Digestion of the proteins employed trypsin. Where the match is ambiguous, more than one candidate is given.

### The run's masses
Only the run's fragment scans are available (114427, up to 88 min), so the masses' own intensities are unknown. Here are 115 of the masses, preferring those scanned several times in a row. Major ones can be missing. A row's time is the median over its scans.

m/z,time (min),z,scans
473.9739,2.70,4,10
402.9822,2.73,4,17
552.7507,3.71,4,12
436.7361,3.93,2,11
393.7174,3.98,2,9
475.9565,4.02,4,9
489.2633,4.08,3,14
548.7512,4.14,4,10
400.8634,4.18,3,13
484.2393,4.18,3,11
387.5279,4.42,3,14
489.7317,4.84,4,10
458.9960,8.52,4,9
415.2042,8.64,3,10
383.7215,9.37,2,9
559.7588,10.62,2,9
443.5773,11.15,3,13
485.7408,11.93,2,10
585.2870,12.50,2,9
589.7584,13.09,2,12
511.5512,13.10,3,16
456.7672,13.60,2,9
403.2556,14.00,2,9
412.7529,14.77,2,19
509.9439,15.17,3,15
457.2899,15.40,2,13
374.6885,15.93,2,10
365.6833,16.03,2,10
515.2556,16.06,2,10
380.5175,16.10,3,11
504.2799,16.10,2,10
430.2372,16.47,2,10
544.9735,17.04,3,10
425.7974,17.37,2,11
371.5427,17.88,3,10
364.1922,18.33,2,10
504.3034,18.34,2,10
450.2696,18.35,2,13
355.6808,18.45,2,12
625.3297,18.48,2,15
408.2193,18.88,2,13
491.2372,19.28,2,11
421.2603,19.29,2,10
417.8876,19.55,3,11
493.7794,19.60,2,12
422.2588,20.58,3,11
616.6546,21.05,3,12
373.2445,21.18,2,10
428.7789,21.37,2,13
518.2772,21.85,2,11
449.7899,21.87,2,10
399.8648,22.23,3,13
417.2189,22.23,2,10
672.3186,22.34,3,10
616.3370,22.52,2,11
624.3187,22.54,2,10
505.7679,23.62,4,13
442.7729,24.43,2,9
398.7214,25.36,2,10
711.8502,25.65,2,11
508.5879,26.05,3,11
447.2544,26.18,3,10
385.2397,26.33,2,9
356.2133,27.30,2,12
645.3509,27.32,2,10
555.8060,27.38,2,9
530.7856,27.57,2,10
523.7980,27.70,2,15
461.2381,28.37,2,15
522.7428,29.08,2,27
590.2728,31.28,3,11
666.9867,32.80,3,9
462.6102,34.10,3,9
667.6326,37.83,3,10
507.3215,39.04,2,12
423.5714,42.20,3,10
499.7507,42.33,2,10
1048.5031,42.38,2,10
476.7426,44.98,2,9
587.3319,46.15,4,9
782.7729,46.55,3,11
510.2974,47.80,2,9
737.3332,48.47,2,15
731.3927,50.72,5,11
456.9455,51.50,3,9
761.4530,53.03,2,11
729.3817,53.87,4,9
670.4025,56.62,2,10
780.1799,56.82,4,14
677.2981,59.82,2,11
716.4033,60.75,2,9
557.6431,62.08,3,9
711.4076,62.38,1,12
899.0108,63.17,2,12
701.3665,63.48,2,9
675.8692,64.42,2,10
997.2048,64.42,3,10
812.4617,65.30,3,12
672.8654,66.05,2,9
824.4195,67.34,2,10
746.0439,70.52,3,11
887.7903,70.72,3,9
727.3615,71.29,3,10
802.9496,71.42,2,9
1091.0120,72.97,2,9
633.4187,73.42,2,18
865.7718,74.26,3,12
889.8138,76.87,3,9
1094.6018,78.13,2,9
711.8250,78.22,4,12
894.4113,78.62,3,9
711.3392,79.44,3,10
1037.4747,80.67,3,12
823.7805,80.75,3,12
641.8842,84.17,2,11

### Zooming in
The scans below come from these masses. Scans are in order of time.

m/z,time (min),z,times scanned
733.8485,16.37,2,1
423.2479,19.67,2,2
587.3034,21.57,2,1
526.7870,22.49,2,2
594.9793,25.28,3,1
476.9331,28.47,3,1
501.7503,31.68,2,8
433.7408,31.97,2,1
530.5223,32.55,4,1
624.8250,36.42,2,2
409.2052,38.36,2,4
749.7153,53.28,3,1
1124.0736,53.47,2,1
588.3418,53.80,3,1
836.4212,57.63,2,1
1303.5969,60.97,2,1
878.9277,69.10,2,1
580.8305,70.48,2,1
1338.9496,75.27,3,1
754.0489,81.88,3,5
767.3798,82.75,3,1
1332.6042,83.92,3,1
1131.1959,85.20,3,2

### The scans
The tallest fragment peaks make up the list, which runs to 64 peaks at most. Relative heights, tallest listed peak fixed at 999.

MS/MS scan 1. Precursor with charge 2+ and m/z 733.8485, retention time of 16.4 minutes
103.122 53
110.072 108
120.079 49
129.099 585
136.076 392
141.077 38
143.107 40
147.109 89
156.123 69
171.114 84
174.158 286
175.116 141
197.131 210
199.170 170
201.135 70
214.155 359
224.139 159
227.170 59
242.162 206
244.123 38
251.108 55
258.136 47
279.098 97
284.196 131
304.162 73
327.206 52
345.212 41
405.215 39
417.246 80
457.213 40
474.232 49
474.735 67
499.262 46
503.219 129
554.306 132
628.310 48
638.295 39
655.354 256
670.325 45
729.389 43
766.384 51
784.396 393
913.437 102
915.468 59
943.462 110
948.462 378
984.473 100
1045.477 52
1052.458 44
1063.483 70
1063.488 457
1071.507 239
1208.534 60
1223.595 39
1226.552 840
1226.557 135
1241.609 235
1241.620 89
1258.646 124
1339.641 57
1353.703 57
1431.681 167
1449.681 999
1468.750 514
Match: QLYDYETHLER, probability 99%
Annotation:
- 304.162: y2
- 417.246: y3
- 554.306: y4
- 655.354: y5
- 784.396: y6
- 474.232: y7(2+)
- 405.215: b3
- 766.384: y6-H2O
- 1208.534: y9-NH3
- 224.139: b2-H2O
- 503.219: b4-NH3
- 214.155: a2
- 110.072: imm(H)
- 136.076: imm(Y)

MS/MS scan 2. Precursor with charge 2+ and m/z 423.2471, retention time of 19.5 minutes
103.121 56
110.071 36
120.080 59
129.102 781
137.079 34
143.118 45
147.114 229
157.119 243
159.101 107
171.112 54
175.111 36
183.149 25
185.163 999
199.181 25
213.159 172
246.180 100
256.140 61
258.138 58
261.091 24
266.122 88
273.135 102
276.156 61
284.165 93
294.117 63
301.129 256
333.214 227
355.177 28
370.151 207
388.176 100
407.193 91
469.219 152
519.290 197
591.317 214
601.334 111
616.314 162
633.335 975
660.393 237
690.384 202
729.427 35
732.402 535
Match: LVNWSVK, probability 99%
Annotation:
- 147.114: y1
- 246.180: y2
- 333.214: y3
- 519.290: y4
- 633.335: y5
- 732.402: y6
- 213.159: b2
- 129.102: y1-H2O
- 616.314: y5-NH3
- 185.163: a2
- 273.135: internal NW-CO
- 301.129: internal NW

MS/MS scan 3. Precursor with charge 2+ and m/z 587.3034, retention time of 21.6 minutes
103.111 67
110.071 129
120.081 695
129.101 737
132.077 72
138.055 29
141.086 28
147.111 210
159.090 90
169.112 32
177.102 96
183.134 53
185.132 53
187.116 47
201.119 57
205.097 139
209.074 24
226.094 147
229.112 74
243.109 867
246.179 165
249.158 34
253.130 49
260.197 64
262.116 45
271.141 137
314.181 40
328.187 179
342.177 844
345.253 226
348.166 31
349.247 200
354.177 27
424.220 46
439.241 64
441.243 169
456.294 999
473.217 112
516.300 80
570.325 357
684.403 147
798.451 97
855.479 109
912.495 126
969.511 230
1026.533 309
Match: FGGGGNLDPALR, probability 99%
Annotation:
- 456.294: y4
- 684.403: y6
- 798.451: y7
- 912.495: y9
- 969.511: y10
- 1026.533: y11
- 205.097: b2
- 262.116: b3
- 177.102: a2
- 342.177: internal GGNL
- 120.081: imm(F)

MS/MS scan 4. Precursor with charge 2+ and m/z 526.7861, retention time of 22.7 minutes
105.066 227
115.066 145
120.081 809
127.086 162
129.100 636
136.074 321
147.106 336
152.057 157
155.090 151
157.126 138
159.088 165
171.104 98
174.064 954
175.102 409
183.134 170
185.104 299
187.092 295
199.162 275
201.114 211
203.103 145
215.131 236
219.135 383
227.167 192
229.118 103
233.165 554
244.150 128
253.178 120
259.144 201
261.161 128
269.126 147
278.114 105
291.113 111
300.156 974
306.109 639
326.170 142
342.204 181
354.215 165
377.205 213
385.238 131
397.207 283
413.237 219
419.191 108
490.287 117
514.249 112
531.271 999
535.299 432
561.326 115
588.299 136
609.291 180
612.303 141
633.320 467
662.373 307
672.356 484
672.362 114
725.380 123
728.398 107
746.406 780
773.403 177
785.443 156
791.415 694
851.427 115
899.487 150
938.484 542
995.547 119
Match: IFETALTEK isolated at M+1, probability 99%
Annotation:
- 377.205: y3
- 490.287: y4
- 561.326: y5
- 662.373: y6
- 791.415: y7
- 938.484: y8
- 261.161: b2
- 773.403: y7-H2O
- 233.165: a2
- 120.081: imm(F)

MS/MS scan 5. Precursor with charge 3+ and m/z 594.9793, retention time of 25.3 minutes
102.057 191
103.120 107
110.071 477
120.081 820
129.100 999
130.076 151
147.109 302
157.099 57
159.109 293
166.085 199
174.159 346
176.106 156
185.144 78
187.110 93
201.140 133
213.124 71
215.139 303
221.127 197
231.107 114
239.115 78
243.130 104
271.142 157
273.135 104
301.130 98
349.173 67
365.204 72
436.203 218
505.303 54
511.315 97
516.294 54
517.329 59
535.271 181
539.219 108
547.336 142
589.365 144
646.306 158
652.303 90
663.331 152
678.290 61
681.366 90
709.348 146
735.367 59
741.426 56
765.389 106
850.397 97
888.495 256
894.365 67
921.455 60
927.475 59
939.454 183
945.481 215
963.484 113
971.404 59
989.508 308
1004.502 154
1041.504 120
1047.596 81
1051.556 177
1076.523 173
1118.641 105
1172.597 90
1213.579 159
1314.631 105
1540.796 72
Match: ELLLTHANDIQVSSDK, probability 99%
Annotation:
- 349.173: y3
- 436.203: y4
- 535.271: y5
- 663.331: y6
- 1076.523: y10
- 1213.579: y11
- 1314.631: y12
- 1540.796: y14
- 243.130: b2
- 166.085: y3-H2O(2+)
- 646.306: y6-NH3
- 989.508: b9-H2O
- 215.139: a2
- 110.071: imm(H)

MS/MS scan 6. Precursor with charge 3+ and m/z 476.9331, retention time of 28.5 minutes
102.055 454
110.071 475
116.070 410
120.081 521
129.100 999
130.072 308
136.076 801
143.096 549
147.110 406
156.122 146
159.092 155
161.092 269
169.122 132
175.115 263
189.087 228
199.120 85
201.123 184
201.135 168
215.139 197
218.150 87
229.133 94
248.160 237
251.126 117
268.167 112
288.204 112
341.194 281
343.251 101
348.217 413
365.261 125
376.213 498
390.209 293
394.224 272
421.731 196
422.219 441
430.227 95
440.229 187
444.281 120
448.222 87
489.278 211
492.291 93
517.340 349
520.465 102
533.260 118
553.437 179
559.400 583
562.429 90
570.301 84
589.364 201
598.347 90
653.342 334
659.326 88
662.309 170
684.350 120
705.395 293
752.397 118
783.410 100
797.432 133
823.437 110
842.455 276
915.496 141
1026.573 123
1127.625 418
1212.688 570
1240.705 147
Match: STITALHFNPVTK, probability 99%
Annotation:
- 248.160: y2
- 444.281: y4
- 705.395: y6
- 842.455: y7
- 421.731: y7(2+)
- 1026.573: y9
- 1127.625: y10
- 1240.705: y11
- 189.087: b2
- 116.070: y2-NH3(2+)
- 161.092: a2
- 110.071: imm(H)
- 120.081: imm(F)

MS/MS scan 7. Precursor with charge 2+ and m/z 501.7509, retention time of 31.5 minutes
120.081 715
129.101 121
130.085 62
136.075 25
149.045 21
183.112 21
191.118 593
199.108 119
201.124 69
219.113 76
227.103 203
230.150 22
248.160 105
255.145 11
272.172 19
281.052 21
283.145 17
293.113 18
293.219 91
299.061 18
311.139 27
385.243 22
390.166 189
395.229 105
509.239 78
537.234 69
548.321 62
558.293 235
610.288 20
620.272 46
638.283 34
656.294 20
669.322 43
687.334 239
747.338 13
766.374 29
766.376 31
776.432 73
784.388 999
Match: AFPEYFTK, probability 99%
Annotation:
- 248.160: y2
- 395.229: y3
- 558.293: y4
- 687.334: y5
- 784.388: y6
- 219.113: b2
- 129.101: y1-H2O
- 130.085: y1-NH3
- 230.150: y2-H2O
- 669.322: y5-H2O
- 766.376: y6-H2O
- 191.118: a2
- 199.108: internal PE-CO
- 227.103: internal PE
- 283.145: internal YF-CO
- 293.113: internal EY
- 311.139: internal YF
- 390.166: internal PEY
- 537.234: internal FPEY
- 638.283: internal PEYFT
- 120.081: imm(F)
- 136.075: imm(Y)

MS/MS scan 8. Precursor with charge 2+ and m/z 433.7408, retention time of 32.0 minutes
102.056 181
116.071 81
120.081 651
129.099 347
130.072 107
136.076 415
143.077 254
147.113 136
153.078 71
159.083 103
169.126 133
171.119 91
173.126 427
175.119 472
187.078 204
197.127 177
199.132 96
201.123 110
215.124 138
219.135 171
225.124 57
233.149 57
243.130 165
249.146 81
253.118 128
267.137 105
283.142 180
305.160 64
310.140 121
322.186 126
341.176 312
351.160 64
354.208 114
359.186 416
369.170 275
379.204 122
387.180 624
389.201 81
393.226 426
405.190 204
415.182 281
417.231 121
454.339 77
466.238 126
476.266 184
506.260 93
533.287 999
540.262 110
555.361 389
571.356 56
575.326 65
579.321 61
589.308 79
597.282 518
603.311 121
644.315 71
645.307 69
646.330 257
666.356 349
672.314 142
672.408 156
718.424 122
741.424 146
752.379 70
Match: SLSIFSGR, probability 55%; another sequence or form, probability 45%
Annotation:
- 175.119: y1
- 466.238: y4
- 579.321: y5
- 666.356: y6
- 201.123: b2
- 173.126: a2
- 120.081: imm(F)

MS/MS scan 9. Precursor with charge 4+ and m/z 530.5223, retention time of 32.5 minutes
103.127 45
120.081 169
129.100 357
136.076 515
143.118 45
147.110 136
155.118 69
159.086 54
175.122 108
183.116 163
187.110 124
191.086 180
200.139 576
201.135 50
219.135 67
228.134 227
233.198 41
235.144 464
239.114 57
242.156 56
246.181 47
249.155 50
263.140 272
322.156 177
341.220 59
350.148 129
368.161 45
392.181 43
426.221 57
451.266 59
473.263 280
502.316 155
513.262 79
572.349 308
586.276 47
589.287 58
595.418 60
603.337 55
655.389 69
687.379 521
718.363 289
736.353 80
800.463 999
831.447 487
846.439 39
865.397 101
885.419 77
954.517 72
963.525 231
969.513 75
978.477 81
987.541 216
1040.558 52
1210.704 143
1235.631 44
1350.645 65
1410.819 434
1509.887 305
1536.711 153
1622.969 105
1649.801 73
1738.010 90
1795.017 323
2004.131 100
Match: QVLQLGEDEKLEFYNHR isolated at M+1, probability 99%
Annotation:
- 175.122: y1
- 426.221: y3
- 589.287: y4
- 736.353: y5
- 865.397: y6
- 978.477: y7
- 1235.631: y9
- 1350.645: y10
- 1536.711: y12
- 1649.801: y13
- 228.134: b2
- 341.220: b3
- 451.266: b4-H2O
- 200.139: a2
- 120.081: imm(F)
- 136.076: imm(Y)

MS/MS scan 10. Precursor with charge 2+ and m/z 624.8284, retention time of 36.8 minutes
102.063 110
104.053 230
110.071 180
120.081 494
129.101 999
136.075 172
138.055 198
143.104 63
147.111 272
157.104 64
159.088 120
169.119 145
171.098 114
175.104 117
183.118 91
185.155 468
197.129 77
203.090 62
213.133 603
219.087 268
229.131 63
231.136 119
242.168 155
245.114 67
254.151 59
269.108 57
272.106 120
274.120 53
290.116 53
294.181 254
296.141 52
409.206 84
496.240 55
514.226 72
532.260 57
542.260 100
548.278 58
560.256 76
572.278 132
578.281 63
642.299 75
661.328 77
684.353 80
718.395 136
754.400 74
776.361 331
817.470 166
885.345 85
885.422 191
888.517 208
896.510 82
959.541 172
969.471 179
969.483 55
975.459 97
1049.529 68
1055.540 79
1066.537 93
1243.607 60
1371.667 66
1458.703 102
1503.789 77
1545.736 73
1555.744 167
Match: ASMAAVESEIIK, probability 90%
Annotation:
- 147.111: y1
- 718.395: y6
- 817.470: y7
- 888.517: y8
- 959.541: y9
- 290.116: b3
- 129.101: y1-H2O
- 272.106: b3-H2O
- 642.299: b7-H2O
- 104.053: imm(M)
Further peaks fit a co-eluting peptide: IVIKPSEEAQGFYDFK (3+), giving y2 294.181, y3 409.206, y6 776.361, b8 896.510, y8 975.459

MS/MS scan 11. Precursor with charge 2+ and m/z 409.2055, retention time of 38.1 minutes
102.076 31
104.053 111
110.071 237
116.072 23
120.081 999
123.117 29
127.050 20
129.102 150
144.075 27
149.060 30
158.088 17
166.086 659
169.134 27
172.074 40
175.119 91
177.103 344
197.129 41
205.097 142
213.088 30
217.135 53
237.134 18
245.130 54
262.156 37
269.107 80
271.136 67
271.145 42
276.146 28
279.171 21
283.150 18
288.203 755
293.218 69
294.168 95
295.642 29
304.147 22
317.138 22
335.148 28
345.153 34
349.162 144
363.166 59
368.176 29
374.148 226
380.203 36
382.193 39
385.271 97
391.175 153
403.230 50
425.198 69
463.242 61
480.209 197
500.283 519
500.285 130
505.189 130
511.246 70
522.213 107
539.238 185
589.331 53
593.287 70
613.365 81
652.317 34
Match: NGVHMIF, probability 80%; another sequence or form, probability 20%
Annotation:
- 166.086: y1
- 279.171: y2
- 172.074: b2
- 271.136: b3
- 539.238: b5
- 652.317: b6
- 391.175: b4-NH3
- 522.213: b5-NH3
- 144.075: a2
- 511.246: a5
- 368.176: internal VHM
- 382.193: internal HMI
- 425.198: internal GVHM
- 104.053: imm(M)
- 110.071: imm(H)
- 120.081: imm(F)

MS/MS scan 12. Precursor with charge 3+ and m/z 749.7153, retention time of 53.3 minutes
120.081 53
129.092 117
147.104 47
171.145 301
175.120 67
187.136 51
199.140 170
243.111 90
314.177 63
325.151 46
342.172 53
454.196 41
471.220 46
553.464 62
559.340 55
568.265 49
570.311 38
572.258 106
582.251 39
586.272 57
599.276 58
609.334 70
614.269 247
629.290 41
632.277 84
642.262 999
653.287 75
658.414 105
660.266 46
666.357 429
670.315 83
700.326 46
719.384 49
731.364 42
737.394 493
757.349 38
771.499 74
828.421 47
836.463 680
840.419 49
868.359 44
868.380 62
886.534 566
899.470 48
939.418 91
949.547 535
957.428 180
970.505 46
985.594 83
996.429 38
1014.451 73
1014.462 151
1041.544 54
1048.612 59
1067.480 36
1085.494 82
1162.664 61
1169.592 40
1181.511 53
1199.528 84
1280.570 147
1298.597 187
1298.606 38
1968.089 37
Match: QNVEQASEAGANVIVAGTSVFR, probability 99%
Annotation:
- 175.120: y1
- 609.334: y5
- 666.357: y6
- 737.394: y7
- 836.463: y8
- 949.547: y9
- 1048.612: y10
- 1162.664: y11
- 243.111: b2
- 471.220: b4
- 599.276: b5
- 670.315: b6
- 757.349: b7
- 957.428: b9
- 1014.451: b10
- 1085.494: b11
- 1199.528: b12
- 1298.597: b13
- 719.384: y7-H2O
- 325.151: b3-NH3
- 454.196: b4-NH3
- 582.251: b5-NH3
- 653.287: b6-NH3
- 868.380: b8-H2O
- 939.418: b9-H2O
- 996.429: b10-H2O
- 1067.480: b11-H2O
- 1181.511: b12-H2O
- 120.081: imm(F)

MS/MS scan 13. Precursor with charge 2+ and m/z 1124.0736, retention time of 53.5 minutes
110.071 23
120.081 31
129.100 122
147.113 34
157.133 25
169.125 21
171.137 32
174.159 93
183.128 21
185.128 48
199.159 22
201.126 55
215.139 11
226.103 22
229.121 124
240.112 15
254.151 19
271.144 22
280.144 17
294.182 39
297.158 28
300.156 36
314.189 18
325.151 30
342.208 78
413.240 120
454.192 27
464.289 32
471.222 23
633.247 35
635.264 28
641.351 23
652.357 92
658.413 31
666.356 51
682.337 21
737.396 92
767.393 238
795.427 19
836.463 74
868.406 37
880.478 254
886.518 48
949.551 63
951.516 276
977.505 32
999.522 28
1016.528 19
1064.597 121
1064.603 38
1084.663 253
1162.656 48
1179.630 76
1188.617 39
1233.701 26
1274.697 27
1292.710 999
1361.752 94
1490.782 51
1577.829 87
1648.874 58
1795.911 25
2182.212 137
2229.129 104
Same neutral mass as scan 12, at another charge and at about the same time. Recurring here: that scan's b4, y6, y7, y8, y9 and y11.
Match: QNVEQASEAGANVIVAGTSVFR, probability 99%
Annotation:
- 666.356: y6
- 737.396: y7
- 836.463: y8
- 949.551: y9
- 1162.656: y11
- 1233.701: y12
- 1361.752: y14
- 1490.782: y15
- 1577.829: y16
- 1648.874: y17
- 471.222: b4
- 325.151: b3-NH3
- 454.192: b4-NH3
- 120.081: imm(F)

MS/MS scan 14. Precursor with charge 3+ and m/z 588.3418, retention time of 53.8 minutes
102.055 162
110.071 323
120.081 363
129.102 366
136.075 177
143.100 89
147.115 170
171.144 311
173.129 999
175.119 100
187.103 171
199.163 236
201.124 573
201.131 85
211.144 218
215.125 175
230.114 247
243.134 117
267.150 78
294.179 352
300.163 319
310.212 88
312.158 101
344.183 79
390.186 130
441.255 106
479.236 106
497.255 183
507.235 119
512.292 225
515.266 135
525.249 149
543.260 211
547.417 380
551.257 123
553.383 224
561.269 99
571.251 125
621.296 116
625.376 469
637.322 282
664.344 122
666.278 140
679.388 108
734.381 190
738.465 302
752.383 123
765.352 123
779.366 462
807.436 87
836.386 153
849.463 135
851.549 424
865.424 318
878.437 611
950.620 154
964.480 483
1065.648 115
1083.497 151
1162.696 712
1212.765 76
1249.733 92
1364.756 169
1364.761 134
Match: TVVVDSPDVLILHLSR, probability 99%
Annotation:
- 175.119: y1
- 512.292: y4
- 625.376: y5
- 738.465: y6
- 851.549: y7
- 950.620: y8
- 1065.648: y9
- 1162.696: y10
- 1249.733: y11
- 1364.756: y12
- 201.124: b2
- 173.129: a2
- 312.158: internal PDV
- 110.071: imm(H)

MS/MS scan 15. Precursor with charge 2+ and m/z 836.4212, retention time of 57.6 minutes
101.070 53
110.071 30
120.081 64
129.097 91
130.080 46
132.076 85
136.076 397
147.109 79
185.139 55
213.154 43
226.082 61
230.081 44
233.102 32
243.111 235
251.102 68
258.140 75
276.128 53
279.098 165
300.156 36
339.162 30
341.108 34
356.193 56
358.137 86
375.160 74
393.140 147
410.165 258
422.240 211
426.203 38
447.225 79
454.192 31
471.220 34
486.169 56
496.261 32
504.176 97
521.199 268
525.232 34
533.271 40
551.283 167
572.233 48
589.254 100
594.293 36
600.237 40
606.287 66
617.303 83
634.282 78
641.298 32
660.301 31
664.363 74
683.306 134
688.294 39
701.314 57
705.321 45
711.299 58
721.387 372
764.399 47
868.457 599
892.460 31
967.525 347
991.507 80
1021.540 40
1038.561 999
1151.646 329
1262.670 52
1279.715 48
Match: YDNQIAVFGLEFQK, probability 99%
Annotation:
- 422.240: y3
- 551.283: y4
- 664.363: y5
- 721.387: y6
- 868.457: y7
- 967.525: y8
- 1038.561: y9
- 1151.646: y10
- 1279.715: y11
- 279.098: b2
- 393.140: b3
- 521.199: b4
- 634.282: b5
- 705.321: b6
- 533.271: y4-H2O
- 1021.540: y9-NH3
- 1262.670: y11-NH3
- 504.176: b4-NH3
- 688.294: b6-NH3
- 251.102: a2
- 606.287: a5
- 243.111: internal NQ
- 300.156: internal GLE
- 356.193: internal NQI
- 358.137: internal DNQ
- 447.225: internal FGLE
- 471.220: internal DNQI
- 101.070: imm(Q)
- 120.081: imm(F)
- 136.076: imm(Y)

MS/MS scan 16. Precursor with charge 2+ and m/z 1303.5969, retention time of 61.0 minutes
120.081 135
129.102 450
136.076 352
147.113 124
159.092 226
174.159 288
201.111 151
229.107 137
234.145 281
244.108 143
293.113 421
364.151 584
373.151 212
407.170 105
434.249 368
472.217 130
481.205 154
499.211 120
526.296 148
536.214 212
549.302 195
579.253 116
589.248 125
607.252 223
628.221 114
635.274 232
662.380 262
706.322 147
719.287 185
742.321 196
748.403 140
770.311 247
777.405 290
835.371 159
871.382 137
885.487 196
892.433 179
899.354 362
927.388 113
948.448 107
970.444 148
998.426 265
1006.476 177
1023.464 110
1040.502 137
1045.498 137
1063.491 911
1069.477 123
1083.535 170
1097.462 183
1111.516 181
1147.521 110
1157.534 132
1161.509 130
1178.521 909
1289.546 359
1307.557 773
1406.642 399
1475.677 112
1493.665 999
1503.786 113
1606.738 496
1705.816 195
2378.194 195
Match: YEAYGWEVLSVEN[+0.9840]GNDDLDSISK isolated at M+2, probability 90%
Annotation:
- 147.113: y1
- 234.145: y2
- 662.380: y6
- 777.405: y7
- 892.433: y8
- 1006.476: y9
- 1063.491: y10
- 1178.521: y11
- 1307.557: y12
- 1406.642: y13
- 1493.665: y14
- 1606.738: y15
- 1705.816: y16
- 293.113: b2
- 364.151: b3
- 770.311: b6
- 899.354: b7
- 998.426: b8
- 1111.516: b9
- 129.102: y1-H2O
- 1045.498: y10-H2O
- 1161.509: y11-NH3
- 1289.546: y12-H2O
- 1147.521: y21-H2O(2+)
- 742.321: a6
- 244.108: internal GW
- 373.151: internal GWE
- 407.170: internal YGW
- 472.217: internal GWEV
- 536.214: internal YGWE
- 136.076: imm(Y)
- 159.092: imm(W)

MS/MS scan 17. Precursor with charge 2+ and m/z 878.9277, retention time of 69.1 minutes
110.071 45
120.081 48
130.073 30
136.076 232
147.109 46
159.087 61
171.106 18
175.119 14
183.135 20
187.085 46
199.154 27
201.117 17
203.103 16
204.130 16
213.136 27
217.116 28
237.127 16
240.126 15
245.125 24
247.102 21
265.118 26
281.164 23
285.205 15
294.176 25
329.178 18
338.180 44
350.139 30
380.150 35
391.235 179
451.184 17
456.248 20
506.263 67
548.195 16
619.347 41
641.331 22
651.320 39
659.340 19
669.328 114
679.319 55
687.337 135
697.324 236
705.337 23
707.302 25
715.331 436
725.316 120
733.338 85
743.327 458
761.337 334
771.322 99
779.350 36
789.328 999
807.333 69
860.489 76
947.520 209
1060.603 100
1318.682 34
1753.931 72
Match: GEYTDMLSAGIIDPFK, probability 99%
Annotation:
- 294.176: y2
- 391.235: y3
- 506.263: y4
- 619.347: y5
- 860.489: y8
- 947.520: y9
- 1060.603: y10
- 350.139: b3
- 451.184: b4
- 548.195: b5-H2O
- 120.081: imm(F)
- 136.076: imm(Y)

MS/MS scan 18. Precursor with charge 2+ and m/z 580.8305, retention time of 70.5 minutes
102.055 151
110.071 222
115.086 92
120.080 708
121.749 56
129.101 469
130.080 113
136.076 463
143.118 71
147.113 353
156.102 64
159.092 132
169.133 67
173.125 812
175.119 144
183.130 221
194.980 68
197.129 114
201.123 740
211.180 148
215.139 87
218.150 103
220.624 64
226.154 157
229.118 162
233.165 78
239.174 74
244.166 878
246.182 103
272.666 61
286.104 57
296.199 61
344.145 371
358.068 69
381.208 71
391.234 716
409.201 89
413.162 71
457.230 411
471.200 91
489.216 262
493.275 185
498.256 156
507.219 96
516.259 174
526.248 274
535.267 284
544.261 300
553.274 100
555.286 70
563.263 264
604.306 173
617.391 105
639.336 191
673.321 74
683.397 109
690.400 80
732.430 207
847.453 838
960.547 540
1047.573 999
Match: ISIDDLLFPK, probability 99%
Annotation:
- 147.113: y1
- 244.166: y2
- 391.234: y3
- 732.430: y6
- 847.453: y7
- 960.547: y8
- 1047.573: y9
- 201.123: b2
- 544.261: b5
- 129.101: y1-H2O
- 226.154: y2-H2O
- 296.199: b3-H2O
- 526.248: b5-H2O
- 639.336: b6-H2O
- 229.118: internal ID
- 344.145: internal IDD
- 457.230: internal IDDL
- 120.080: imm(F)

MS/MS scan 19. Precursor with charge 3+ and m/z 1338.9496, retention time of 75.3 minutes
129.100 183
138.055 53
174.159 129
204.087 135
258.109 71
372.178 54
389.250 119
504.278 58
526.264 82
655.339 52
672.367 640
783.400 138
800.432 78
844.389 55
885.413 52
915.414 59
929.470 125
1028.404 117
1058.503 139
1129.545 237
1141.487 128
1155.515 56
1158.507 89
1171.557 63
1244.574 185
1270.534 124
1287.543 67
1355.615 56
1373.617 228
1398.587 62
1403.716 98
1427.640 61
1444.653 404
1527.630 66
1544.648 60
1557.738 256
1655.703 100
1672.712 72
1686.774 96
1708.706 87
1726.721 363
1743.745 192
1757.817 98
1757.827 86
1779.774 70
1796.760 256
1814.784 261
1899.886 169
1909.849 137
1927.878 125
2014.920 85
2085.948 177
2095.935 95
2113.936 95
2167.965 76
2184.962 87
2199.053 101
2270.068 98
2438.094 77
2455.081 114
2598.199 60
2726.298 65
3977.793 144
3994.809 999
Match: QGWGDDEKELEQEQAAIADAAAELAEDAEEQPADNKK isolated at M+2, probability 99%
Annotation:
- 389.250: y3
- 504.278: y4
- 672.367: y6
- 800.432: y7
- 929.470: y8
- 1058.503: y9
- 1129.545: y10
- 1244.574: y11
- 1373.617: y12
- 1444.653: y13
- 1557.738: y14
- 1686.774: y15
- 1757.817: y16
- 1899.886: y18
- 2014.920: y19
- 2085.948: y20
- 2199.053: y21
- 2270.068: y22
- 2598.199: y25
- 2726.298: y26
- 1158.507: b10
- 1287.543: b11
- 1544.648: b13
- 1672.712: b14
- 1743.745: b15
- 1814.784: b16
- 1927.878: b17
- 2113.936: b19
- 2184.962: b20
- 655.339: y6-NH3
- 783.400: y7-NH3
- 1355.615: y12-H2O
- 1427.640: y13-NH3
- 1028.404: b9-NH3
- 1141.487: b10-NH3
- 1270.534: b11-NH3
- 1398.587: b12-NH3
- 1527.630: b13-NH3
- 1655.703: b14-NH3
- 1726.721: b15-NH3
- 1796.760: b16-H2O
- 1909.849: b17-H2O
- 2095.935: b19-H2O
- 2167.965: b20-NH3
- 1155.515: b22-NH3(2+)
- 2438.094: b23-H2O
- 258.109: internal EQ
- 372.178: internal ELE
- 526.264: internal PADNK

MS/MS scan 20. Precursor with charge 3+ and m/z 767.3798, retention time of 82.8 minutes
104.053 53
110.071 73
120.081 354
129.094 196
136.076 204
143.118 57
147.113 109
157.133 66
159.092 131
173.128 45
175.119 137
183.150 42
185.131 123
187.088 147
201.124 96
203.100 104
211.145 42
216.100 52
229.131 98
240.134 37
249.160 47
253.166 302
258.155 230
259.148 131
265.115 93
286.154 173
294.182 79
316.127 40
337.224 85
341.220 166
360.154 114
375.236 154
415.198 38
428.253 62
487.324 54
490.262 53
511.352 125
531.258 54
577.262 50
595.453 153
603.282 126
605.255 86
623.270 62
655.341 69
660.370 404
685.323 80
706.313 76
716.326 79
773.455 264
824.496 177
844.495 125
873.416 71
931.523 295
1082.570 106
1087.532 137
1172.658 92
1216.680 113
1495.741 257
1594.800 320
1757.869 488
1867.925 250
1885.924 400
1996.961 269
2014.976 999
Match: VWEQYVADDLQSALGLDSLR, carrying a sodium ion in place of a proton (+21.982 Da) at an undetermined site, probability 90%
Annotation:
- 175.119: y1
- 375.236: y3
- 490.262: y4
- 660.370: y6
- 773.455: y7
- 844.495: y8
- 931.523: y9
- 1172.658: y11
- 655.341: y12(2+)
- 1495.741: y14
- 1594.800: y15
- 1757.869: y16
- 1885.924: y17
- 2014.976: y18
- 286.154: b2
- 415.198: b3
- 706.313: b5
- 1867.925: y17-H2O
- 1996.961: y18-H2O
- 173.128: internal SL-CO
- 201.124: internal SL
- 216.100: internal QS
- 316.127: internal WE
- 136.076: imm(Y)
- 159.092: imm(W)

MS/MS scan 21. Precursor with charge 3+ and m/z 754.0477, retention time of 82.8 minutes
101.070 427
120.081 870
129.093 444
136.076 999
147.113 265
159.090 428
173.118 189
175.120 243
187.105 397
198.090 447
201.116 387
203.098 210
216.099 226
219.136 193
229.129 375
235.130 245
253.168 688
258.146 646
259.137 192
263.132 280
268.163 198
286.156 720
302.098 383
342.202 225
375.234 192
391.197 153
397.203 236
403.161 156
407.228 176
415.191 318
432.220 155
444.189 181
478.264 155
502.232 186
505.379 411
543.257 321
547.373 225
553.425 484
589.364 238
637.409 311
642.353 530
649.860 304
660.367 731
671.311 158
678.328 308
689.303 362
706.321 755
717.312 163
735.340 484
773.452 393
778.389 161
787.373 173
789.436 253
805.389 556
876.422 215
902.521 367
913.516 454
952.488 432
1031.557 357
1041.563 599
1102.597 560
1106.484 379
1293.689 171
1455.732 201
Against scan 20, this peptide measures about 40.00 Da lighter. The peaks in common include that scan's b2, b3, b5, y1, y3, y6 and y7. Moved by the same mass: that scan's y14 to 1455.732.
Match: VWEQYVADDLQS[-18.0106]ALGLDSLR, probability 85%; another sequence or form, probability 15%
Annotation:
- 175.120: y1
- 375.234: y3
- 660.367: y6
- 773.452: y7
- 913.516: y9
- 1041.563: y10
- 1455.732: y14
- 286.156: b2
- 415.191: b3
- 543.257: b4
- 706.321: b5
- 805.389: b6
- 876.422: b7
- 1106.484: b9
- 642.353: y6-H2O
- 689.303: b5-NH3
- 787.373: b6-H2O
- 678.328: a5
- 302.098: internal ADD
- 391.197: internal QYV
- 444.189: internal WEQ
- 101.070: imm(Q)
- 136.076: imm(Y)
- 159.090: imm(W)

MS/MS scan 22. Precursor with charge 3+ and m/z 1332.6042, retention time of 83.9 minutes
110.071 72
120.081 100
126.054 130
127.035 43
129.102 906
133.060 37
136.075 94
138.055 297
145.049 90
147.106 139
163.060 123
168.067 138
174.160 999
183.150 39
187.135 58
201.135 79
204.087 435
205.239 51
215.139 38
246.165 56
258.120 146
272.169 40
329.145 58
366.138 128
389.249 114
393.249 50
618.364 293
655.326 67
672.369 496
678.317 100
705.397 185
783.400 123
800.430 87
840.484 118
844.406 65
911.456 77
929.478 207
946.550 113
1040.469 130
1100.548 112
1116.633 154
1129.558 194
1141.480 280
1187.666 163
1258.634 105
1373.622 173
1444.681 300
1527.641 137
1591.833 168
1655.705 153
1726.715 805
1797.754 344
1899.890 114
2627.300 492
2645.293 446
Match: [-17.0265]-QGWGDDEKELEQEQAAIADAAAELAEDAEEQPADNKK, probability 90%
Annotation:
- 389.249: y3
- 672.369: y6
- 800.430: y7
- 929.478: y8
- 1129.558: y10
- 1373.622: y12
- 1444.681: y13
- 1899.890: y18
- 1141.480: b10
- 1527.641: b13
- 1655.705: b14
- 1726.715: b15
- 1797.754: b16
- 129.102: y1-H2O
- 783.400: y7-NH3
- 911.456: y8-H2O
- 678.317: y12-H2O(2+)
- 329.145: internal EQA

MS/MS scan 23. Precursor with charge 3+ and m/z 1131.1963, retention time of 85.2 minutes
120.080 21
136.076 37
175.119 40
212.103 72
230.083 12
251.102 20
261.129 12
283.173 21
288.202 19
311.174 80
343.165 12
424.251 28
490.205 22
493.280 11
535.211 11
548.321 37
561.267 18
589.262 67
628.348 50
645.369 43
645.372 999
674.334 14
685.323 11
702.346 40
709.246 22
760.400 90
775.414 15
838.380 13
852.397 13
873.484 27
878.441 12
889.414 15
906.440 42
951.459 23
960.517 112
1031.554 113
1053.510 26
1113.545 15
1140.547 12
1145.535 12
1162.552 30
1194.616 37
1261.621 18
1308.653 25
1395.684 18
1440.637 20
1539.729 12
Match: DYPNVLGFFSGNEVINDDSNYASIDPPYIR, probability 99%
Annotation:
- 175.119: y1
- 288.202: y2
- 548.321: y4
- 645.372: y5
- 760.400: y6
- 873.484: y7
- 960.517: y8
- 1031.554: y9
- 1194.616: y10
- 1308.653: y11
- 1395.684: y12
- 589.262: b5
- 702.346: b6
- 906.440: b8
- 1053.510: b9
- 1140.547: b10
- 1440.637: b13
- 1539.729: b14
- 628.348: y5-NH3
- 685.323: b6-NH3
- 889.414: b8-NH3
- 251.102: a2
- 561.267: a5
- 878.441: a8
- 212.103: internal PN
- 311.174: internal PNV
- 120.080: imm(F)
- 136.076: imm(Y)

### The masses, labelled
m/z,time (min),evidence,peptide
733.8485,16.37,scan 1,QLYDYETHLER
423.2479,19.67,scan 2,LVNWSVK
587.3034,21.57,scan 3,FGGGGNLDPALR
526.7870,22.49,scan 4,IFETALTEK isolated at M+1
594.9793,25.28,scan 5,ELLLTHANDIQVSSDK
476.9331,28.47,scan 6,STITALHFNPVTK
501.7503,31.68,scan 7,AFPEYFTK
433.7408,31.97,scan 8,SLSIFSGR (uncertain)
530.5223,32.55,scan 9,QVLQLGEDEKLEFYNHR isolated at M+1
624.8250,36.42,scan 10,ASMAAVESEIIK
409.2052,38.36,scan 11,NGVHMIF (uncertain)
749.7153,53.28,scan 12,QNVEQASEAGANVIVAGTSVFR
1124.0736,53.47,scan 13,QNVEQASEAGANVIVAGTSVFR
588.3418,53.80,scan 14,TVVVDSPDVLILHLSR
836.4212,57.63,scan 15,YDNQIAVFGLEFQK
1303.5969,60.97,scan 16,YEAYGWEVLSVEN[+0.9840]GNDDLDSISK isolated at M+2
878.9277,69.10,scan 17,GEYTDMLSAGIIDPFK
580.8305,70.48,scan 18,ISIDDLLFPK
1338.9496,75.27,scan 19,QGWGDDEKELEQEQAAIADAAAELAEDAEEQPADNKK isolated at M+2
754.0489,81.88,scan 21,VWEQYVADDLQS[-18.0106]ALGLDSLR
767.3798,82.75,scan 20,VWEQYVADDLQSALGLDSLR + a sodium ion in place of a proton (+21.982 Da) (site open)
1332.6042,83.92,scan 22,[-17.0265]-QGWGDDEKELEQEQAAIADAAAELAEDAEEQPADNKK
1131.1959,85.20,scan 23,DYPNVLGFFSGNEVINDDSNYASIDPPYIR